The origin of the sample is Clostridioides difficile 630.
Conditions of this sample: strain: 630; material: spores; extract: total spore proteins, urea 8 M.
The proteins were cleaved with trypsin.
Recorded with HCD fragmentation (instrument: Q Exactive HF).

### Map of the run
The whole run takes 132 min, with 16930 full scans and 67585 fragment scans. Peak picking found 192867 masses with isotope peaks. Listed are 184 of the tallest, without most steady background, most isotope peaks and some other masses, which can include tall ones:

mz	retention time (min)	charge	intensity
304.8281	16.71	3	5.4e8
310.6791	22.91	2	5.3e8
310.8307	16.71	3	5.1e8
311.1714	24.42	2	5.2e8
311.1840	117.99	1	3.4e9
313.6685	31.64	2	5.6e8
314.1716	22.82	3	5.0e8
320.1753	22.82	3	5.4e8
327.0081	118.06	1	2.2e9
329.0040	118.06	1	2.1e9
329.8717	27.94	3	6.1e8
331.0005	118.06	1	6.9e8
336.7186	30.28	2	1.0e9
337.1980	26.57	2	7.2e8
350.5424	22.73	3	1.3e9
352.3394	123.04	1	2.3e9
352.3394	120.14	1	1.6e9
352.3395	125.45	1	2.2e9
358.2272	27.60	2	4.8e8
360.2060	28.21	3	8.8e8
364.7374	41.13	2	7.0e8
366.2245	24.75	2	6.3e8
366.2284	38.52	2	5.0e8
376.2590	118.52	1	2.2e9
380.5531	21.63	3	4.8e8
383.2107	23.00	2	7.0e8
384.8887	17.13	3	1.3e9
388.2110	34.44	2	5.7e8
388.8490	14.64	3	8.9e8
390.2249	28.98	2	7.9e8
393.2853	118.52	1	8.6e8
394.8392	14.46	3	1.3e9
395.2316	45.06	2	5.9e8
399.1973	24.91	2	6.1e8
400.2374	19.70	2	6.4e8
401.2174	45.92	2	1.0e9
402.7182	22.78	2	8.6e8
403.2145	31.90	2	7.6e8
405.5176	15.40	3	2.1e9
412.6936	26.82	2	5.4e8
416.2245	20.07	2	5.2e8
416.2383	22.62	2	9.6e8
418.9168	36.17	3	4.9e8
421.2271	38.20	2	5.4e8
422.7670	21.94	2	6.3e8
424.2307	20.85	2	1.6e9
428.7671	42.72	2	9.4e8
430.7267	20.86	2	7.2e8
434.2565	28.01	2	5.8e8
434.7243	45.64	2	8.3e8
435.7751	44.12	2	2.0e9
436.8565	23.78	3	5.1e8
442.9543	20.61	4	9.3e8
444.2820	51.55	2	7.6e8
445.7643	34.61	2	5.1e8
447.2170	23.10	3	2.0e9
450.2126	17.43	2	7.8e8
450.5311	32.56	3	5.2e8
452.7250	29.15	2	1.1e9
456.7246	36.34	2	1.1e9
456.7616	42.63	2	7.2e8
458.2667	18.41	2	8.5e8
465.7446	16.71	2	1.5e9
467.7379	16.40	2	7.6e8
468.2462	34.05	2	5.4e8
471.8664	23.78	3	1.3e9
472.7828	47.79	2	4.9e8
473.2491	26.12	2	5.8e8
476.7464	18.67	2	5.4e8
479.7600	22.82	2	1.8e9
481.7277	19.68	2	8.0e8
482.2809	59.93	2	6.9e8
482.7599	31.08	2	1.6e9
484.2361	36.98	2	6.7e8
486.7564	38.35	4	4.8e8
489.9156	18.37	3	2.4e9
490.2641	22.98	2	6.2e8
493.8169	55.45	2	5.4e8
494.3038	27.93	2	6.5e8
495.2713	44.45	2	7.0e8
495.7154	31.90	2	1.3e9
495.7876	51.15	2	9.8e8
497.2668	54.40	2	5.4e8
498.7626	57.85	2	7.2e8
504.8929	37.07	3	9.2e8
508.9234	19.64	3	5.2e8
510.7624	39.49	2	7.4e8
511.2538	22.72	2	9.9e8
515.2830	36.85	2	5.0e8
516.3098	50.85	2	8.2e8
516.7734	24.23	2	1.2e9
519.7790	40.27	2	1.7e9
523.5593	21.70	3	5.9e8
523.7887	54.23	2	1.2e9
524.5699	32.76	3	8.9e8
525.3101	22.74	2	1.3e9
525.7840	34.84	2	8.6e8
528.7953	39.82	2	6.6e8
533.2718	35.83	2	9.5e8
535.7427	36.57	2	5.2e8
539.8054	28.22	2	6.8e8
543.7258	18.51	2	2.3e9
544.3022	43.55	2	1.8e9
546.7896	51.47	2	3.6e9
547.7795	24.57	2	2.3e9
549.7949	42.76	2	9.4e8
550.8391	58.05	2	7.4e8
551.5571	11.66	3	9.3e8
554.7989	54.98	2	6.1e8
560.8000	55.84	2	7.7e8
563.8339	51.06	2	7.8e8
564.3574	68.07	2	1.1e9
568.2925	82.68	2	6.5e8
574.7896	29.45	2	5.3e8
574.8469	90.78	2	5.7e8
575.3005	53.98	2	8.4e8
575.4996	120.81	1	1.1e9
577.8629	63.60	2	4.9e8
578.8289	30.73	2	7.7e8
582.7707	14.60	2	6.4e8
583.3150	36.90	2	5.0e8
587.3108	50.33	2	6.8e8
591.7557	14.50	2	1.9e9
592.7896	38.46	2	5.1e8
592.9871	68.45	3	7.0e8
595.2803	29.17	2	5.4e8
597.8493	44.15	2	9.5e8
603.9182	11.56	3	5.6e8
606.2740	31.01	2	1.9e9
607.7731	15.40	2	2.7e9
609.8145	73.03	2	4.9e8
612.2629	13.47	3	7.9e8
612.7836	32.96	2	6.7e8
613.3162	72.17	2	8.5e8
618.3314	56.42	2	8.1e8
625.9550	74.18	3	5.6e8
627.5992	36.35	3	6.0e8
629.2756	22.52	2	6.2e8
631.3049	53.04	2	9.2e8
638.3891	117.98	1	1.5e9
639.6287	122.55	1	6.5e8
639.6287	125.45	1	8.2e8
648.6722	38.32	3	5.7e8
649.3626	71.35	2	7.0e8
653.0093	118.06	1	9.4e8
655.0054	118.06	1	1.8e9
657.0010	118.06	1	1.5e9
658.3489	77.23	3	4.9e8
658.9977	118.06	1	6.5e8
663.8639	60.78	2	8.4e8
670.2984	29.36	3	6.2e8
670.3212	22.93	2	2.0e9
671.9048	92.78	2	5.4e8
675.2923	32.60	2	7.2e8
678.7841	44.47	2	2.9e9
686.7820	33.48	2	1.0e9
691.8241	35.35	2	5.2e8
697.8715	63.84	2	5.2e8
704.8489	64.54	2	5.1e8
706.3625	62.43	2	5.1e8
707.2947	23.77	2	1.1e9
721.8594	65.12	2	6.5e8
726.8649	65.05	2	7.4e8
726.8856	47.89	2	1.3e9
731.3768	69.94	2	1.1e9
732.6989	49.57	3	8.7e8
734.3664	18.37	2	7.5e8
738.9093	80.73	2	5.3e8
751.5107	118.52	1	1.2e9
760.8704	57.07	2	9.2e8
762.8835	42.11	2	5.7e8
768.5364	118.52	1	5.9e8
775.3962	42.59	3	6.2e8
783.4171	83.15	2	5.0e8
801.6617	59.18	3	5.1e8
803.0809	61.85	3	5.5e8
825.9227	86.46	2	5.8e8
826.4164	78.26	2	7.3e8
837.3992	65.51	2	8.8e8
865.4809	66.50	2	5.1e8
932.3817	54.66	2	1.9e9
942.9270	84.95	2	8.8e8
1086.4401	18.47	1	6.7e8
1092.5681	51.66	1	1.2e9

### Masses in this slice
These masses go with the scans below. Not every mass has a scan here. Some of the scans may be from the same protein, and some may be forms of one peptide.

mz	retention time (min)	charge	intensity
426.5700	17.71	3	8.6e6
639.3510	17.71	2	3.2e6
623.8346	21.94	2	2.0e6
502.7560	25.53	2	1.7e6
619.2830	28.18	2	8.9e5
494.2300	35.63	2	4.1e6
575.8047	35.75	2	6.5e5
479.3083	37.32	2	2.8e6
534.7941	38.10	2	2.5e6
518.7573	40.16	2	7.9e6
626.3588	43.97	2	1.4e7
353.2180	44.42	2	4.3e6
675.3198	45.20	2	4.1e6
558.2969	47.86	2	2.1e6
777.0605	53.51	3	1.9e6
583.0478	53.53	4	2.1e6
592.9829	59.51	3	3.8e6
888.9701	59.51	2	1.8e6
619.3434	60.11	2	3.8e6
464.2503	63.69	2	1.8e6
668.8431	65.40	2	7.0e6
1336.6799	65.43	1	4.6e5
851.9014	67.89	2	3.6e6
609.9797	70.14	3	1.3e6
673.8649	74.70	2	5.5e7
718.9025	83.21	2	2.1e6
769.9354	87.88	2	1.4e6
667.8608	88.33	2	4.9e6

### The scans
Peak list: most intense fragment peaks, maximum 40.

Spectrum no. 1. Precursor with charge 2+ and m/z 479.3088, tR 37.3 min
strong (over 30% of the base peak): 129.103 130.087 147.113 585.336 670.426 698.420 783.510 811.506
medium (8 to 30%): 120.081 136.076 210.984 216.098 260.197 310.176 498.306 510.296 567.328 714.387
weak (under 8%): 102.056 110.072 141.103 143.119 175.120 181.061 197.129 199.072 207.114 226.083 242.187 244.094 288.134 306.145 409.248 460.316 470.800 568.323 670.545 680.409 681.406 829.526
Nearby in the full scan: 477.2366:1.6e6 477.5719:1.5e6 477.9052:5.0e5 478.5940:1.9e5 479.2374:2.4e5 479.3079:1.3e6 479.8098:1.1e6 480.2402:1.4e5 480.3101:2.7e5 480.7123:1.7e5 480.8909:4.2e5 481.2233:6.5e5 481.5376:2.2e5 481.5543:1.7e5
Marked peaks: 102.056 -> immonium E, 129.103 -> y1-18, 130.087 -> y1-17, 147.113 -> y1, 242.187 -> y2-18, 260.197 -> y2, 460.316 -> y4, 470.800 -> prec-17^2+, 498.306 -> b4, 567.328 -> b5-18, 585.336 -> b5, 670.426 -> a6, 680.409 -> b6-18, 698.420 -> b6, 783.510 -> a7, 811.506 -> b7
Match: RVIESLIK
Probability: 98%

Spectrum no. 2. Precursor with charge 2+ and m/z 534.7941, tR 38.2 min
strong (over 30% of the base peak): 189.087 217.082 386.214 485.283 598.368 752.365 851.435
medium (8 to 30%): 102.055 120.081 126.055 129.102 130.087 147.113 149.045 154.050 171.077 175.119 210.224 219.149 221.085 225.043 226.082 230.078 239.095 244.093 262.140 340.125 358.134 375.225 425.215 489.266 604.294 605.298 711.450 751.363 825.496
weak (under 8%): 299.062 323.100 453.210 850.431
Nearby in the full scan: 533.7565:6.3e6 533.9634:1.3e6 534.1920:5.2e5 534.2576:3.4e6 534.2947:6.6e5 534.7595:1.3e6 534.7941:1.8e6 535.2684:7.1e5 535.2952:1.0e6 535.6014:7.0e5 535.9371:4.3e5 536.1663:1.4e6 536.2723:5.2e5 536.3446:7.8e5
Marked peaks: 102.055 -> a1, 175.119 -> y1, 226.082 -> b2-18, 244.093 -> b2, 340.125 -> b3-18, 358.134 -> b3, 386.214 -> y4, 453.210 -> b4-18, 485.283 -> y5, 598.368 -> y6, 711.450 -> y7, 825.496 -> y8
Match: ENNIIVGPGR
Probability: 99%

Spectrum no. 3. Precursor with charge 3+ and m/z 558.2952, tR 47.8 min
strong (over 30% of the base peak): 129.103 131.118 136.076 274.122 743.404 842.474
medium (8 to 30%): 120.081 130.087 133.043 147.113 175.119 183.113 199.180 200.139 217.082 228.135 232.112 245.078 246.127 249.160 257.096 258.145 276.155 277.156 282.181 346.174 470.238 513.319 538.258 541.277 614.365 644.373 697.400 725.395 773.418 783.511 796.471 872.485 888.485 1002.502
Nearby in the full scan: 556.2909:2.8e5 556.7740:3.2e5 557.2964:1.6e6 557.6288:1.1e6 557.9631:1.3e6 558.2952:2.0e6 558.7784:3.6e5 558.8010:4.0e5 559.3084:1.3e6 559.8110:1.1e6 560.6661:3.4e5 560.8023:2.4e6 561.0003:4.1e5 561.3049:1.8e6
Marked peaks: 129.103 -> y1-18, 130.087 -> y1-17, 136.076 -> immonium Y, 147.113 -> y1, 258.145 -> y2-18, 276.155 -> y2, 541.277 -> b5
Match: NKSNPKDVTYLHEK
Probability: 60%
Also possible: another sequence or form, 40%

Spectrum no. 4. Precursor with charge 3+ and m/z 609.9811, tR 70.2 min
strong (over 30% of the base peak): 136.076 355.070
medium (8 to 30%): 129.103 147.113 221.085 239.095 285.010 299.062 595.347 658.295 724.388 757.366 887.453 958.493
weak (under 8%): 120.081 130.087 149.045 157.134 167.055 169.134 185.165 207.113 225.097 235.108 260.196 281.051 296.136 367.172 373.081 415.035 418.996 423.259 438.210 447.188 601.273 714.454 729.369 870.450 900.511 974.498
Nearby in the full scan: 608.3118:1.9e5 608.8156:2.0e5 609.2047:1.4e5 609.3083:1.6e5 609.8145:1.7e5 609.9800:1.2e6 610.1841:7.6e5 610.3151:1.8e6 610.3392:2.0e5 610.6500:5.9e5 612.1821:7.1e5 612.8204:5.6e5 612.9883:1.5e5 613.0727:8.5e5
Marked peaks: 129.103 -> y1-18, 130.087 -> y1-17, 136.076 -> immonium Y, 147.113 -> y1, 207.113 -> AY-28 internal, 225.097 -> b2, 235.108 -> AY internal, 260.196 -> y2, 296.136 -> b3, 367.172 -> b4, 423.259 -> y3, 438.210 -> b5, 595.347 -> y5, 601.273 -> b6, 658.295 -> b7, 724.388 -> y6, 729.369 -> a8, 757.366 -> b8, 870.450 -> b9, 887.453 -> y7, 958.493 -> y8
Match: SHAAAYGVLAYETAYLK
Probability: 99%

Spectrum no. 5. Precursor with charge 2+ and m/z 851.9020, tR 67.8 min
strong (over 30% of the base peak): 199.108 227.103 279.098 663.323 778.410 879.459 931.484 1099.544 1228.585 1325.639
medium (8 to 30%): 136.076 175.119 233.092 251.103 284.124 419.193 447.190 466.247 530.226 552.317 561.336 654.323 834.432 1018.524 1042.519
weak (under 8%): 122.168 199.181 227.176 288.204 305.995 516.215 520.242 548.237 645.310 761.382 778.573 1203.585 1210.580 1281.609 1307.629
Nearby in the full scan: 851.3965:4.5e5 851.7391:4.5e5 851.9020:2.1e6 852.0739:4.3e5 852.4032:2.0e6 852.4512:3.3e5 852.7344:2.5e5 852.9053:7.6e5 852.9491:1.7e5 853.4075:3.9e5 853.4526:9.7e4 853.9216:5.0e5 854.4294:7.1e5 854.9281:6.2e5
Marked peaks: 136.076 -> immonium Y, 175.119 -> y1, 199.108 -> TP internal, 227.103 -> PE internal, 251.103 -> a2, 279.098 -> b2, 284.124 -> PEG internal, 288.204 -> y2, 419.193 -> GYTP internal, 447.190 -> PEGY internal, 548.237 -> PEGYT internal, 552.317 -> y4, 654.323 -> y11-18^2+, 663.323 -> y11^2+, 761.382 -> y6-17, 778.410 -> y6, 879.459 -> y7, 1042.519 -> y8, 1099.544 -> y9, 1210.580 -> y10-18, 1228.585 -> y10, 1307.629 -> y11-18, 1325.639 -> y11
Match: YDVPEGYTPETYLR
Probability: 99%

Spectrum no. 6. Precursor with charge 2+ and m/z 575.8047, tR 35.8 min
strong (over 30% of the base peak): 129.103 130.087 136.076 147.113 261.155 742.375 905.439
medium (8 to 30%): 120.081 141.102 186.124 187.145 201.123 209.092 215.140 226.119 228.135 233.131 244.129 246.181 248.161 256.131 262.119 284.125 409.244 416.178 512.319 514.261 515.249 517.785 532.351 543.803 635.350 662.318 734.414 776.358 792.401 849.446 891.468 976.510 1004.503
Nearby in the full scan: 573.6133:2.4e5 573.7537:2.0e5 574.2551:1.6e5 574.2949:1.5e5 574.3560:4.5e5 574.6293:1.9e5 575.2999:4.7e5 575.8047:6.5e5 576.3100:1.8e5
Marked peaks: 129.103 -> y1-18, 130.087 -> y1-17, 136.076 -> immonium Y, 147.113 -> y1, 246.181 -> y2, 409.244 -> y3, 514.261 -> b4, 742.375 -> b6, 905.439 -> b7, 976.510 -> a8, 1004.503 -> b8
Match: REEVIDYVK
Probability: 55%
Also possible: another sequence or form, 45%

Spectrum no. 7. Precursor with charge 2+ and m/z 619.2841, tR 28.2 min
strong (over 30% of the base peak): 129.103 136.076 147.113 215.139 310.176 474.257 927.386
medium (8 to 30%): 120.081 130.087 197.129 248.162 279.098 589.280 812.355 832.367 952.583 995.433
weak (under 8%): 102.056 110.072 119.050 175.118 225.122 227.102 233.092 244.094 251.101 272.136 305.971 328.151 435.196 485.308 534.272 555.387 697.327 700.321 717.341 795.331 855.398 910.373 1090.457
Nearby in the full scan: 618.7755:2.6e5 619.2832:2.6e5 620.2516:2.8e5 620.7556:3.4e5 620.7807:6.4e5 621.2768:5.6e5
Marked peaks: 102.056 -> a1, 129.103 -> y1-18, 130.087 -> y1-17, 136.076 -> immonium Y, 147.113 -> y1, 215.139 -> a2, 225.122 -> b2-18, 227.102 -> PE internal, 244.094 -> DQ internal, 248.162 -> y2, 251.101 -> YD-28 internal, 279.098 -> YD internal, 328.151 -> PET internal, 474.257 -> y4, 589.280 -> y5, 700.321 -> y6-17, 717.341 -> y6, 832.367 -> y7, 995.433 -> y8
Match: ELYDQDPETK
Probability: 99%

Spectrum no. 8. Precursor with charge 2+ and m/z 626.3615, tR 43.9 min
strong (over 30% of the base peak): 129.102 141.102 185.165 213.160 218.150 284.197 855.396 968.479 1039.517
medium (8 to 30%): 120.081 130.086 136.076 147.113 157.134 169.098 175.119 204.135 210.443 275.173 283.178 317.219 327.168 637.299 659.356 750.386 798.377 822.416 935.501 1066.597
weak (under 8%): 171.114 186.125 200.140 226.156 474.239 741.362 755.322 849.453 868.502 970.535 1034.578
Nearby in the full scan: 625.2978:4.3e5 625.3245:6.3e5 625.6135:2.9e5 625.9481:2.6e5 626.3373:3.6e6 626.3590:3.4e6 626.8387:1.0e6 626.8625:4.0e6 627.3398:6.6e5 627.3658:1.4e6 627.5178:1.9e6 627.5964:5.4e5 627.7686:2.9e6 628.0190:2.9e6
Marked peaks: -
Match: unknown
Several fragments fit a peptide of similar m/z: LVAIGGNYSTTR, 2+, precursor 626.34. Ions: 175.119 -> y1, 213.160 -> b2, 284.197 -> b3, 798.377 -> y7, 855.396 -> y8, 968.479 -> y9, 1039.517 -> y10

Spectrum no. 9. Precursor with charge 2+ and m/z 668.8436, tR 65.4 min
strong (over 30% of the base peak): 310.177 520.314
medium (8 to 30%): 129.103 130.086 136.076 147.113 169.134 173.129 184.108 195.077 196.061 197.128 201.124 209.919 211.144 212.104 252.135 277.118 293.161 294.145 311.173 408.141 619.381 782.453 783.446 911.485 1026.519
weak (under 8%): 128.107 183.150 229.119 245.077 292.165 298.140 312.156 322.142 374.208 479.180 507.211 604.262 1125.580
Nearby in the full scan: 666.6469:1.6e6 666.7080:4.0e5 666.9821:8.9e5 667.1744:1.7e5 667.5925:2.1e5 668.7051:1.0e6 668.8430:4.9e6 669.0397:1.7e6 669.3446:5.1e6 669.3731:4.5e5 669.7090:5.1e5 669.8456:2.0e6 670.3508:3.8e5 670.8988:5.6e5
Marked peaks: 129.103 -> y1-18, 130.086 -> y1-17, 136.076 -> immonium Y, 147.113 -> y1, 169.134 -> PV-28 internal, 183.150 -> PL-28 internal, 184.108 -> a2, 195.077 -> b2-17, 197.128 -> PV internal, 211.144 -> PL internal, 212.104 -> b2, 245.077 -> DE internal, 292.165 -> y2-18, 293.161 -> b3-18, 294.145 -> b3-17, 310.177 -> y2, 311.173 -> b3, 312.156 -> PVD internal, 374.208 -> PLY internal, 408.141 -> DEY internal, 507.211 -> VDEY internal, 520.314 -> y4, 604.262 -> PVDEY internal, 619.381 -> y5, 782.453 -> y6, 911.485 -> y7, 1026.519 -> y8, 1125.580 -> y9
Match: NPVDEYVPLYK
Probability: 99%

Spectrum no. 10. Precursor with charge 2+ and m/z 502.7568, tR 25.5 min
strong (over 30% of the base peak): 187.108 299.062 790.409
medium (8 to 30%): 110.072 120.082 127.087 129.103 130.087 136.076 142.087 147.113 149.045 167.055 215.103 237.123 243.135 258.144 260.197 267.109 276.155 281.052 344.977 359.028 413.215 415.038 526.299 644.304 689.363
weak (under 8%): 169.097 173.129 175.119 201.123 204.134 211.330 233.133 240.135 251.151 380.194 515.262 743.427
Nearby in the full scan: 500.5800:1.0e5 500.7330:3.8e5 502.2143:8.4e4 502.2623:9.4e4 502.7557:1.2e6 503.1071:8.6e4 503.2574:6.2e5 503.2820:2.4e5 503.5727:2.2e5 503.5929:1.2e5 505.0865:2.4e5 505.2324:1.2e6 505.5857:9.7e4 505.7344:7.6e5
Marked peaks: 110.072 -> immonium H, 129.103 -> y1-18, 130.087 -> y1-17, 136.076 -> immonium Y, 147.113 -> y1, 173.129 -> VT-28 internal, 187.108 -> a2, 201.123 -> VT internal, 215.103 -> b2, 251.151 -> LH internal, 258.144 -> y2-18, 267.109 -> HE internal, 276.155 -> y2, 380.194 -> LHE internal, 413.215 -> y3, 515.262 -> TYLH internal, 526.299 -> y4, 689.363 -> y5, 790.409 -> y6
Match: DVTYLHEK
Probability: 99%

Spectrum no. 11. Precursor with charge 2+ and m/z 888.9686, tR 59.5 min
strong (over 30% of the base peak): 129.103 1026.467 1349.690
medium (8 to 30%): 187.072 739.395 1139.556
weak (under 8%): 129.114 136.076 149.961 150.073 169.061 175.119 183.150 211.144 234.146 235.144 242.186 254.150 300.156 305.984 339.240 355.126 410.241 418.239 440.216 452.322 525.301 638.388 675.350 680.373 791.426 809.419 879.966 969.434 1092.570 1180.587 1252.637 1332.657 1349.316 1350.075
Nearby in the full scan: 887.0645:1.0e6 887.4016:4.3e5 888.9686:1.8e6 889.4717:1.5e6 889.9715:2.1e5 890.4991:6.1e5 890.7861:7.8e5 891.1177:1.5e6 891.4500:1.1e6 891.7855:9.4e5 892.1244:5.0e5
Marked peaks: 129.114 -> immonium R, 136.076 -> immonium Y, 169.061 -> b2-18, 175.119 -> y1, 183.150 -> PI-28 internal, 187.072 -> b2, 211.144 -> PI internal, 242.186 -> IK internal, 300.156 -> b3, 339.240 -> IKP internal, 410.241 -> b4-18, 418.239 -> y4, 452.322 -> IKPI internal, 525.301 -> b5, 638.388 -> b6, 675.350 -> y12^2+, 680.373 -> y6, 739.395 -> y13^2+, 809.419 -> y7, 879.966 -> prec-18^2+, 1026.467 -> y9, 1139.556 -> y10, 1252.637 -> y11, 1332.657 -> y12-17, 1349.690 -> y12
Match: EGIKPIIGC(cam)EVYTAAR
Probability: 99%

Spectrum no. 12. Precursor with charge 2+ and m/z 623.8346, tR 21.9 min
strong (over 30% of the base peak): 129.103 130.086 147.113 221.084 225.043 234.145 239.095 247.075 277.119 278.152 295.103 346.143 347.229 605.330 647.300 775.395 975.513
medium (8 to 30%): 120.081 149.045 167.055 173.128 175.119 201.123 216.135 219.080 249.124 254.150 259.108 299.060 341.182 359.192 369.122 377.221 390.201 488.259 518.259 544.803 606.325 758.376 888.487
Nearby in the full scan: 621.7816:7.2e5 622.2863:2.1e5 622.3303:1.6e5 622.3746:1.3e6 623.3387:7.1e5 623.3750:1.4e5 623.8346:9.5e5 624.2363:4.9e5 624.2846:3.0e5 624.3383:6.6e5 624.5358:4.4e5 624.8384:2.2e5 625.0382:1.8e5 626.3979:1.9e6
Marked peaks: 129.103 -> y1-18, 130.086 -> y1-17, 147.113 -> y1, 201.123 -> y2-17, 254.150 -> b3-18, 341.182 -> b4-18, 359.192 -> b4, 488.259 -> y9^2+, 518.259 -> y5, 544.803 -> y10^2+, 647.300 -> y6, 758.376 -> y7-17, 775.395 -> y7, 888.487 -> y8, 975.513 -> y9
Match: GTLSIKEGENAK
Probability: 99%

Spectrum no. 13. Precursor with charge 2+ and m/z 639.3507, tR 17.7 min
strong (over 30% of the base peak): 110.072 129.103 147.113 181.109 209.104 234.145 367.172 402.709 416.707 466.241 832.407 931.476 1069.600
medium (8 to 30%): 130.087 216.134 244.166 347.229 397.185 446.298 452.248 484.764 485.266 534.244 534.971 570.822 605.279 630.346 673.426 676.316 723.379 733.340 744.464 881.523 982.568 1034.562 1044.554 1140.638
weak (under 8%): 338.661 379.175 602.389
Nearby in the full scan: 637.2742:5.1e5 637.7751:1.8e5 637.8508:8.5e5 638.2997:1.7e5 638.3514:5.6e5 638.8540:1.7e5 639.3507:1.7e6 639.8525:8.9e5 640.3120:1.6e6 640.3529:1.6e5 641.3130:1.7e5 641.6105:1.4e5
Marked peaks: 110.072 -> immonium H, 129.103 -> y1-18, 130.087 -> y1-17, 147.113 -> y1, 181.109 -> a2, 209.104 -> b2, 216.134 -> y2-18, 234.145 -> y2, 338.661 -> b7^2+, 347.229 -> y3, 367.172 -> b8^2+, 379.175 -> b4-18, 397.185 -> b4, 416.707 -> b9^2+, 446.298 -> y4, 466.241 -> b10^2+, 534.244 -> b5, 570.822 -> y12^2+, 602.389 -> y6, 605.279 -> b6, 630.346 -> prec-18^2+, 673.426 -> y7, 676.316 -> b7, 733.340 -> b8, 744.464 -> y8, 832.407 -> b9, 881.523 -> y9, 931.476 -> b10, 982.568 -> y10, 1044.554 -> b11, 1069.600 -> y11, 1140.638 -> y12
Match: HASTHAAGVVISK
Probability: 99%

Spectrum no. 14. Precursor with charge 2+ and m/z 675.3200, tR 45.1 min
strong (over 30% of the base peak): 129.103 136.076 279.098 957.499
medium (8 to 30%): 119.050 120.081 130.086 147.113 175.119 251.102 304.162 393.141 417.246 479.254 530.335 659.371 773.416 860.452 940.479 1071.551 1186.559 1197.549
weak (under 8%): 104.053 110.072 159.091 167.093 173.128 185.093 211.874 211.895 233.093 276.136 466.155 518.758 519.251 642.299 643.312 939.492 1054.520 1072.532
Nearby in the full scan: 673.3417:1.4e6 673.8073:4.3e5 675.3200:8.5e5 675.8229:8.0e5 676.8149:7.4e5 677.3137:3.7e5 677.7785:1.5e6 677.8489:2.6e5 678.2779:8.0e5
Marked peaks: 136.076 -> immonium Y, 175.119 -> y1, 185.093 -> PS internal, 251.102 -> a2, 279.098 -> b2, 304.162 -> y2, 393.141 -> b3, 417.246 -> y3, 479.254 -> y8^2+, 530.335 -> y4, 659.371 -> y5, 773.416 -> y6, 860.452 -> y7, 939.492 -> y8-18, 940.479 -> y8-17, 957.499 -> y8, 1054.520 -> y9-17, 1071.551 -> y9, 1186.559 -> y10
Match: YDNPSNEILER
Probability: 99%

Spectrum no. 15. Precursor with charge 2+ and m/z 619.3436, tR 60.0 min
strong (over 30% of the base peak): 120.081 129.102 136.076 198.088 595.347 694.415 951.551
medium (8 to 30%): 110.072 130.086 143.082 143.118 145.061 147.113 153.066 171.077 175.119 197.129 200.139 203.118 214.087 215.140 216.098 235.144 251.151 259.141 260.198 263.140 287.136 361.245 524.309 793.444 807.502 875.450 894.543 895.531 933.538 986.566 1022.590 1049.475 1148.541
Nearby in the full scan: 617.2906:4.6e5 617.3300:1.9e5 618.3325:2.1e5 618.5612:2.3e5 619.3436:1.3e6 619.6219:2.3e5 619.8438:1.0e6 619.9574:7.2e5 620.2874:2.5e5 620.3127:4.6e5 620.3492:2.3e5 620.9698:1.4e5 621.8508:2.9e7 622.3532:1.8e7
Marked peaks: 129.102 -> y1-18, 130.086 -> y1-17, 136.076 -> immonium Y, 143.082 -> AA internal, 145.061 -> b2, 147.113 -> y1, 197.129 -> TL-18 internal, 198.088 -> b3-18, 215.140 -> TL internal, 216.098 -> b3, 259.141 -> a4, 260.198 -> y2, 287.136 -> b4, 361.245 -> y3, 524.309 -> y4, 595.347 -> y5, 694.415 -> y6, 807.502 -> y7, 933.538 -> y9-18, 951.551 -> y9, 1022.590 -> y10
Match: GSAAGSIVAYTLK
Probability: 99%

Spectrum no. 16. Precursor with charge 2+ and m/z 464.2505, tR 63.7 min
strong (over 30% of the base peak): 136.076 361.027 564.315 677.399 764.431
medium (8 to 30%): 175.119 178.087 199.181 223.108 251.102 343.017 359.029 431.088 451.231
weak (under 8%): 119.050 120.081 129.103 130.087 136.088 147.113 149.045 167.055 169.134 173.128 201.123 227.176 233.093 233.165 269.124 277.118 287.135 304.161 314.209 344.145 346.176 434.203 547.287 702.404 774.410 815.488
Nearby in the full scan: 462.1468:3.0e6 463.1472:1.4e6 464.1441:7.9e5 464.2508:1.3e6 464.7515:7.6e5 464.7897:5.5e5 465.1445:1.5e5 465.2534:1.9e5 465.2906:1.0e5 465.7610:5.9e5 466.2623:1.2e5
Marked peaks: 120.081 -> immonium F, 136.076 -> immonium Y, 173.128 -> SL-28 internal, 175.119 -> y1, 199.181 -> LL-28 internal, 201.123 -> SL internal, 223.108 -> a2, 227.176 -> LL internal, 233.093 -> b2-18, 251.102 -> b2, 277.118 -> FE internal, 287.135 -> y2-17, 304.161 -> y2, 314.209 -> SLL internal, 346.176 -> b3-18, 434.203 -> y3-17, 451.231 -> y3, 547.287 -> y4-17, 564.315 -> y4, 677.399 -> y5, 764.431 -> y6
Match: YSLLFER
Probability: 99%

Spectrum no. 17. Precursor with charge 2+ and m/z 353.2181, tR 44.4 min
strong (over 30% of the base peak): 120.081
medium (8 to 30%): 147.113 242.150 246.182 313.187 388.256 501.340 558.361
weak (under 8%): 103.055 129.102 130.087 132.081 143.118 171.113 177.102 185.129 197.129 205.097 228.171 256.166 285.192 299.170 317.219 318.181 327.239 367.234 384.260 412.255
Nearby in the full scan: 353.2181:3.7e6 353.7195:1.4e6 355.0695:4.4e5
Marked peaks: 120.081 -> immonium F, 129.102 -> y1-18, 130.087 -> y1-17, 143.118 -> GL-28 internal, 147.113 -> y1, 171.113 -> GL internal, 177.102 -> a2, 185.129 -> LA internal, 205.097 -> b2, 228.171 -> y2-18, 242.150 -> GLA internal, 246.182 -> y2, 256.166 -> LAA internal, 313.187 -> GLAA internal, 317.219 -> y3, 318.181 -> b3, 388.256 -> y4, 501.340 -> y5, 558.361 -> y6
Match: FGLAAVK
Probability: 99%

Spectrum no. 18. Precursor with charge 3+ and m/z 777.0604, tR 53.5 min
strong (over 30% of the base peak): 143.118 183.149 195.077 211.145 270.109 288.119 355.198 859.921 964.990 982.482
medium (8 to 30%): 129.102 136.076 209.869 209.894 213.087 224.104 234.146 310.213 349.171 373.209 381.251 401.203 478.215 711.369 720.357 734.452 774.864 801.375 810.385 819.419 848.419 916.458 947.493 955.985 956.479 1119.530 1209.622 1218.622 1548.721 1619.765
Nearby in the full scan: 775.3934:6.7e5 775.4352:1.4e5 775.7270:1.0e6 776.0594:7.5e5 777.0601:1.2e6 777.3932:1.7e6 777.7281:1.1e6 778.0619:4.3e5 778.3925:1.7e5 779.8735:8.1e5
Marked peaks: 129.102 -> y1-18, 136.076 -> immonium Y, 183.149 -> IP-28 internal, 211.145 -> IP internal, 213.087 -> b2-18, 234.146 -> y2, 270.109 -> b3-18, 288.119 -> b3, 310.213 -> PLV internal, 349.171 -> y3, 373.209 -> a4, 381.251 -> GIPL internal, 401.203 -> b4, 478.215 -> y4, 720.357 -> y6, 774.864 -> y13^2+, 801.375 -> y14-18^2+, 810.385 -> y14^2+, 819.419 -> y7, 859.921 -> y15^2+, 916.458 -> y16^2+, 955.985 -> y17-18^2+, 956.479 -> y17-17^2+, 964.990 -> y17^2+, 982.482 -> y8, 1119.530 -> y9, 1218.622 -> y10, 1548.721 -> y13, 1619.765 -> y14
Match: ETGIPLVATNDVHYVNKEDSK
Probability: 99%

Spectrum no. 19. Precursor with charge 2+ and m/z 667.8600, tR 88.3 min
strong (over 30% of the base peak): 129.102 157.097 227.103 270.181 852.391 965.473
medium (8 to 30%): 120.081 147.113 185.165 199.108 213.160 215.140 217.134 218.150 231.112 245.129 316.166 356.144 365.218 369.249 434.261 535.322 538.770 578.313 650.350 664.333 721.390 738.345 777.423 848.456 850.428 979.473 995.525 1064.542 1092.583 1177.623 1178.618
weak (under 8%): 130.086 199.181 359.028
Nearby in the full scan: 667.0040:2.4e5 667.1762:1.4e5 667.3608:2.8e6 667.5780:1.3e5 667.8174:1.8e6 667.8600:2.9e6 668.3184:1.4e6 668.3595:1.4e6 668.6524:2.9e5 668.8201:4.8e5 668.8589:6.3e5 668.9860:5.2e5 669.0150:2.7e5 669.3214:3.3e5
Marked peaks: 120.081 -> immonium F, 129.102 -> y1-18, 130.086 -> y1-17, 147.113 -> y1, 215.140 -> a2, 664.333 -> y6, 777.423 -> y7, 848.456 -> y8, 995.525 -> y9, 1092.583 -> y10
Match: EIPFALGMTIDK
Probability: 90%

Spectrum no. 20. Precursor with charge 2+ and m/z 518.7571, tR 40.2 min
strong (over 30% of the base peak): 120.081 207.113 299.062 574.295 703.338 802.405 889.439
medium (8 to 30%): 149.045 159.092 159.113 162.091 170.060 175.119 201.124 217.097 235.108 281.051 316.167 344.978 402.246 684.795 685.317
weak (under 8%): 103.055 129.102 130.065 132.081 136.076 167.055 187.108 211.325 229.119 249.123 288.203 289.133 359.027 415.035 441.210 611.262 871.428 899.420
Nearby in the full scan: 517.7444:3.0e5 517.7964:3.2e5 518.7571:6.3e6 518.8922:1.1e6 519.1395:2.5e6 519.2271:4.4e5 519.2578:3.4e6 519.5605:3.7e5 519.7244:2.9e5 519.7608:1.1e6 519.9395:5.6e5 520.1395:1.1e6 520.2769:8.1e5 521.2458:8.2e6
Marked peaks: 120.081 -> immonium F, 159.113 -> SV-28 internal, 175.119 -> y1, 187.108 -> SV internal, 201.124 -> VE-28 internal, 207.113 -> a2, 217.097 -> b2-18, 229.119 -> VE internal, 235.108 -> b2, 288.203 -> y2, 316.167 -> b3-18, 402.246 -> y3, 574.295 -> y5, 703.338 -> y6, 802.405 -> y7, 871.428 -> y8-18, 889.439 -> y8
Match: FSVEGDNIR
Probability: 99%

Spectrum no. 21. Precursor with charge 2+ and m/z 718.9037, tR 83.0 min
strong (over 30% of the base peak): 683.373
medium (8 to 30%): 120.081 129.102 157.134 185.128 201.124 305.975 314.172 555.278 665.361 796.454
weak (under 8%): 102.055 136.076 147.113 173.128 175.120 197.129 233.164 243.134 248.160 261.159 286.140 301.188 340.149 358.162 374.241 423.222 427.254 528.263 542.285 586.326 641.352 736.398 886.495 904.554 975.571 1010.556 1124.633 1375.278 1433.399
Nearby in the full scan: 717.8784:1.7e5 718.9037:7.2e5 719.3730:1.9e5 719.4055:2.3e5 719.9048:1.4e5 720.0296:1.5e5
Marked peaks: 102.055 -> immonium E, 129.102 -> y1-18, 147.113 -> y1, 157.134 -> a2, 185.128 -> b2, 243.134 -> LE internal, 261.159 -> y2, 314.172 -> b3, 340.149 -> EID-18 internal, 358.162 -> EID internal, 374.241 -> y3, 423.222 -> LPPD internal, 427.254 -> b4, 542.285 -> b5, 586.326 -> y5, 641.352 -> b6, 665.361 -> y6-18, 683.373 -> y6, 796.454 -> y7, 1010.556 -> y9
Match: ALEIDVLPPDINK
Probability: 99%

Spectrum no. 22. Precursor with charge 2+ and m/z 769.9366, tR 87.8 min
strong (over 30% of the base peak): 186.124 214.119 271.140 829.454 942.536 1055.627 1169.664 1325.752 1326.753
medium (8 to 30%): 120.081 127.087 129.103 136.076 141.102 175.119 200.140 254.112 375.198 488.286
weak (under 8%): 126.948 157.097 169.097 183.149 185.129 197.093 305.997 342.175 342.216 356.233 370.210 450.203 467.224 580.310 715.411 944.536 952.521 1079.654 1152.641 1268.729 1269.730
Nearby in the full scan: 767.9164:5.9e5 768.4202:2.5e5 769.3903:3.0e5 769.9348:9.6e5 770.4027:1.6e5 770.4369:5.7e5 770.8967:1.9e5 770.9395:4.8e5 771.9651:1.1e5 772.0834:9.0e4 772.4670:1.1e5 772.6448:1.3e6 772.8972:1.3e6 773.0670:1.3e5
Marked peaks: 129.103 -> VG-28 internal, 157.097 -> VG internal, 175.119 -> y1, 185.129 -> IA internal, 186.124 -> a2, 197.093 -> b2-17, 214.119 -> b2, 254.112 -> b3-17, 271.140 -> b3, 342.175 -> INN internal, 342.216 -> a4, 370.210 -> b4, 375.198 -> y3, 467.224 -> b5-17, 488.286 -> y4, 580.310 -> b6-17, 715.411 -> y6, 829.454 -> y7, 942.536 -> y8, 1055.627 -> y9, 1152.641 -> y10-17, 1169.664 -> y10, 1268.729 -> y11, 1269.730 -> y11 M+1, 1325.752 -> y12, 1326.753 -> y12 M+1
Match: NVGVNIINNIIAER
Probability: 99%

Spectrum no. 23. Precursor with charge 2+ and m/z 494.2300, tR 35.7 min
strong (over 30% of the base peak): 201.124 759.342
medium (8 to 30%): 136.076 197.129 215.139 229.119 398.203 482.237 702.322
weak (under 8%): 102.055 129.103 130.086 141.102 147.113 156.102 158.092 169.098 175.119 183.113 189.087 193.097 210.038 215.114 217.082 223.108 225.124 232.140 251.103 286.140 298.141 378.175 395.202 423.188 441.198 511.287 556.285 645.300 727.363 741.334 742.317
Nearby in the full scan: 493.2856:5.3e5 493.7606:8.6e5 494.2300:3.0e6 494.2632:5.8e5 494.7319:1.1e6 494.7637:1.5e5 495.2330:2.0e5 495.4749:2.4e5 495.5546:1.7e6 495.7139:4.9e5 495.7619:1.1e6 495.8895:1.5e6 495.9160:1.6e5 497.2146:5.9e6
Marked peaks: 136.076 -> immonium Y, 158.092 -> y1-17, 175.119 -> y1, 201.124 -> a2, 215.114 -> y2-17, 223.108 -> YS-28 internal, 229.119 -> b2, 232.140 -> y2, 251.103 -> YS internal, 286.140 -> b3, 378.175 -> y3-17, 395.202 -> y3, 482.237 -> y4, 645.300 -> y5, 702.322 -> y6, 741.334 -> y7-18, 742.317 -> y7-17, 759.342 -> y7
Match: DLGGYSYGR
Probability: 99%

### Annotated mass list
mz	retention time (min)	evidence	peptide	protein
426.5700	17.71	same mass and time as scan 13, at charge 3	HASTHAAGVVISK	dnaE
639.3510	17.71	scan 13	HASTHAAGVVISK	dnaE
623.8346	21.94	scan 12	GTLSIKEGENAK	dnaE
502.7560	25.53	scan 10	DVTYLHEK	dnaE
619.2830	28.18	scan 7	ELYDQDPETK	dnaE
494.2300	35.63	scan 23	DLGGYSYGR	dnaE
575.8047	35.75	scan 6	REEVIDYVK (uncertain)	dnaE, if the peptide is right
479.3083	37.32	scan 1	RVIESLIK	dnaE
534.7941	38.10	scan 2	ENNIIVGPGR	dnaE
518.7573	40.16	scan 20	FSVEGDNIR	dnaE
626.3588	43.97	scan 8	unknown	-
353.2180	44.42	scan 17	FGLAAVK	dnaE
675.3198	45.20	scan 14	YDNPSNEILER	dnaE
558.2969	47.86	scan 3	NKSNPKDVTYLHEK (uncertain)	dnaE, if the peptide is right
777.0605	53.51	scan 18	ETGIPLVATNDVHYVNKEDSK	dnaE
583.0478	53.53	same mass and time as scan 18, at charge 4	ETGIPLVATNDVHYVNKEDSK	dnaE
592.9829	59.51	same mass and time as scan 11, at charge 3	EGIKPIIGC(cam)EVYTAAR	dnaE
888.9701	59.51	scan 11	EGIKPIIGC(cam)EVYTAAR	dnaE
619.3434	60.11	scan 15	GSAAGSIVAYTLK	dnaE
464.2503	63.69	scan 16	YSLLFER	dnaE
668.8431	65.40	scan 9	NPVDEYVPLYK	dnaE
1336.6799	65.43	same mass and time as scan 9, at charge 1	NPVDEYVPLYK	dnaE
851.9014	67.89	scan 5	YDVPEGYTPETYLR	dnaE
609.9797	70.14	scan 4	SHAAAYGVLAYETAYLK	dnaE
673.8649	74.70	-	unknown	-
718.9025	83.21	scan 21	ALEIDVLPPDINK	dnaE
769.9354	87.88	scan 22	NVGVNIINNIIAER	dnaE
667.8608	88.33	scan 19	EIPFALGMTIDK	dnaE

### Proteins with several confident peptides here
- Scans 1, 2, 4, 5, 7, 9, 10, 11, 12, 13, 14, 15, 16, 17, 18, 19, 20, 21, 22 and 23: 20 peptides of DNA polymerase III subunit alpha (dnaE, Q180P3). These scans cover residues 59-74, 197-217, 287-300, 311-321, 350-372, 381-387, 459-470, 480-489, 504-527, 654-661, 685-693, 760-776, 807-819, 824-853, 877-884 and 1064-1075 of its 1189 residues. Scans 3 and 6 may belong here too.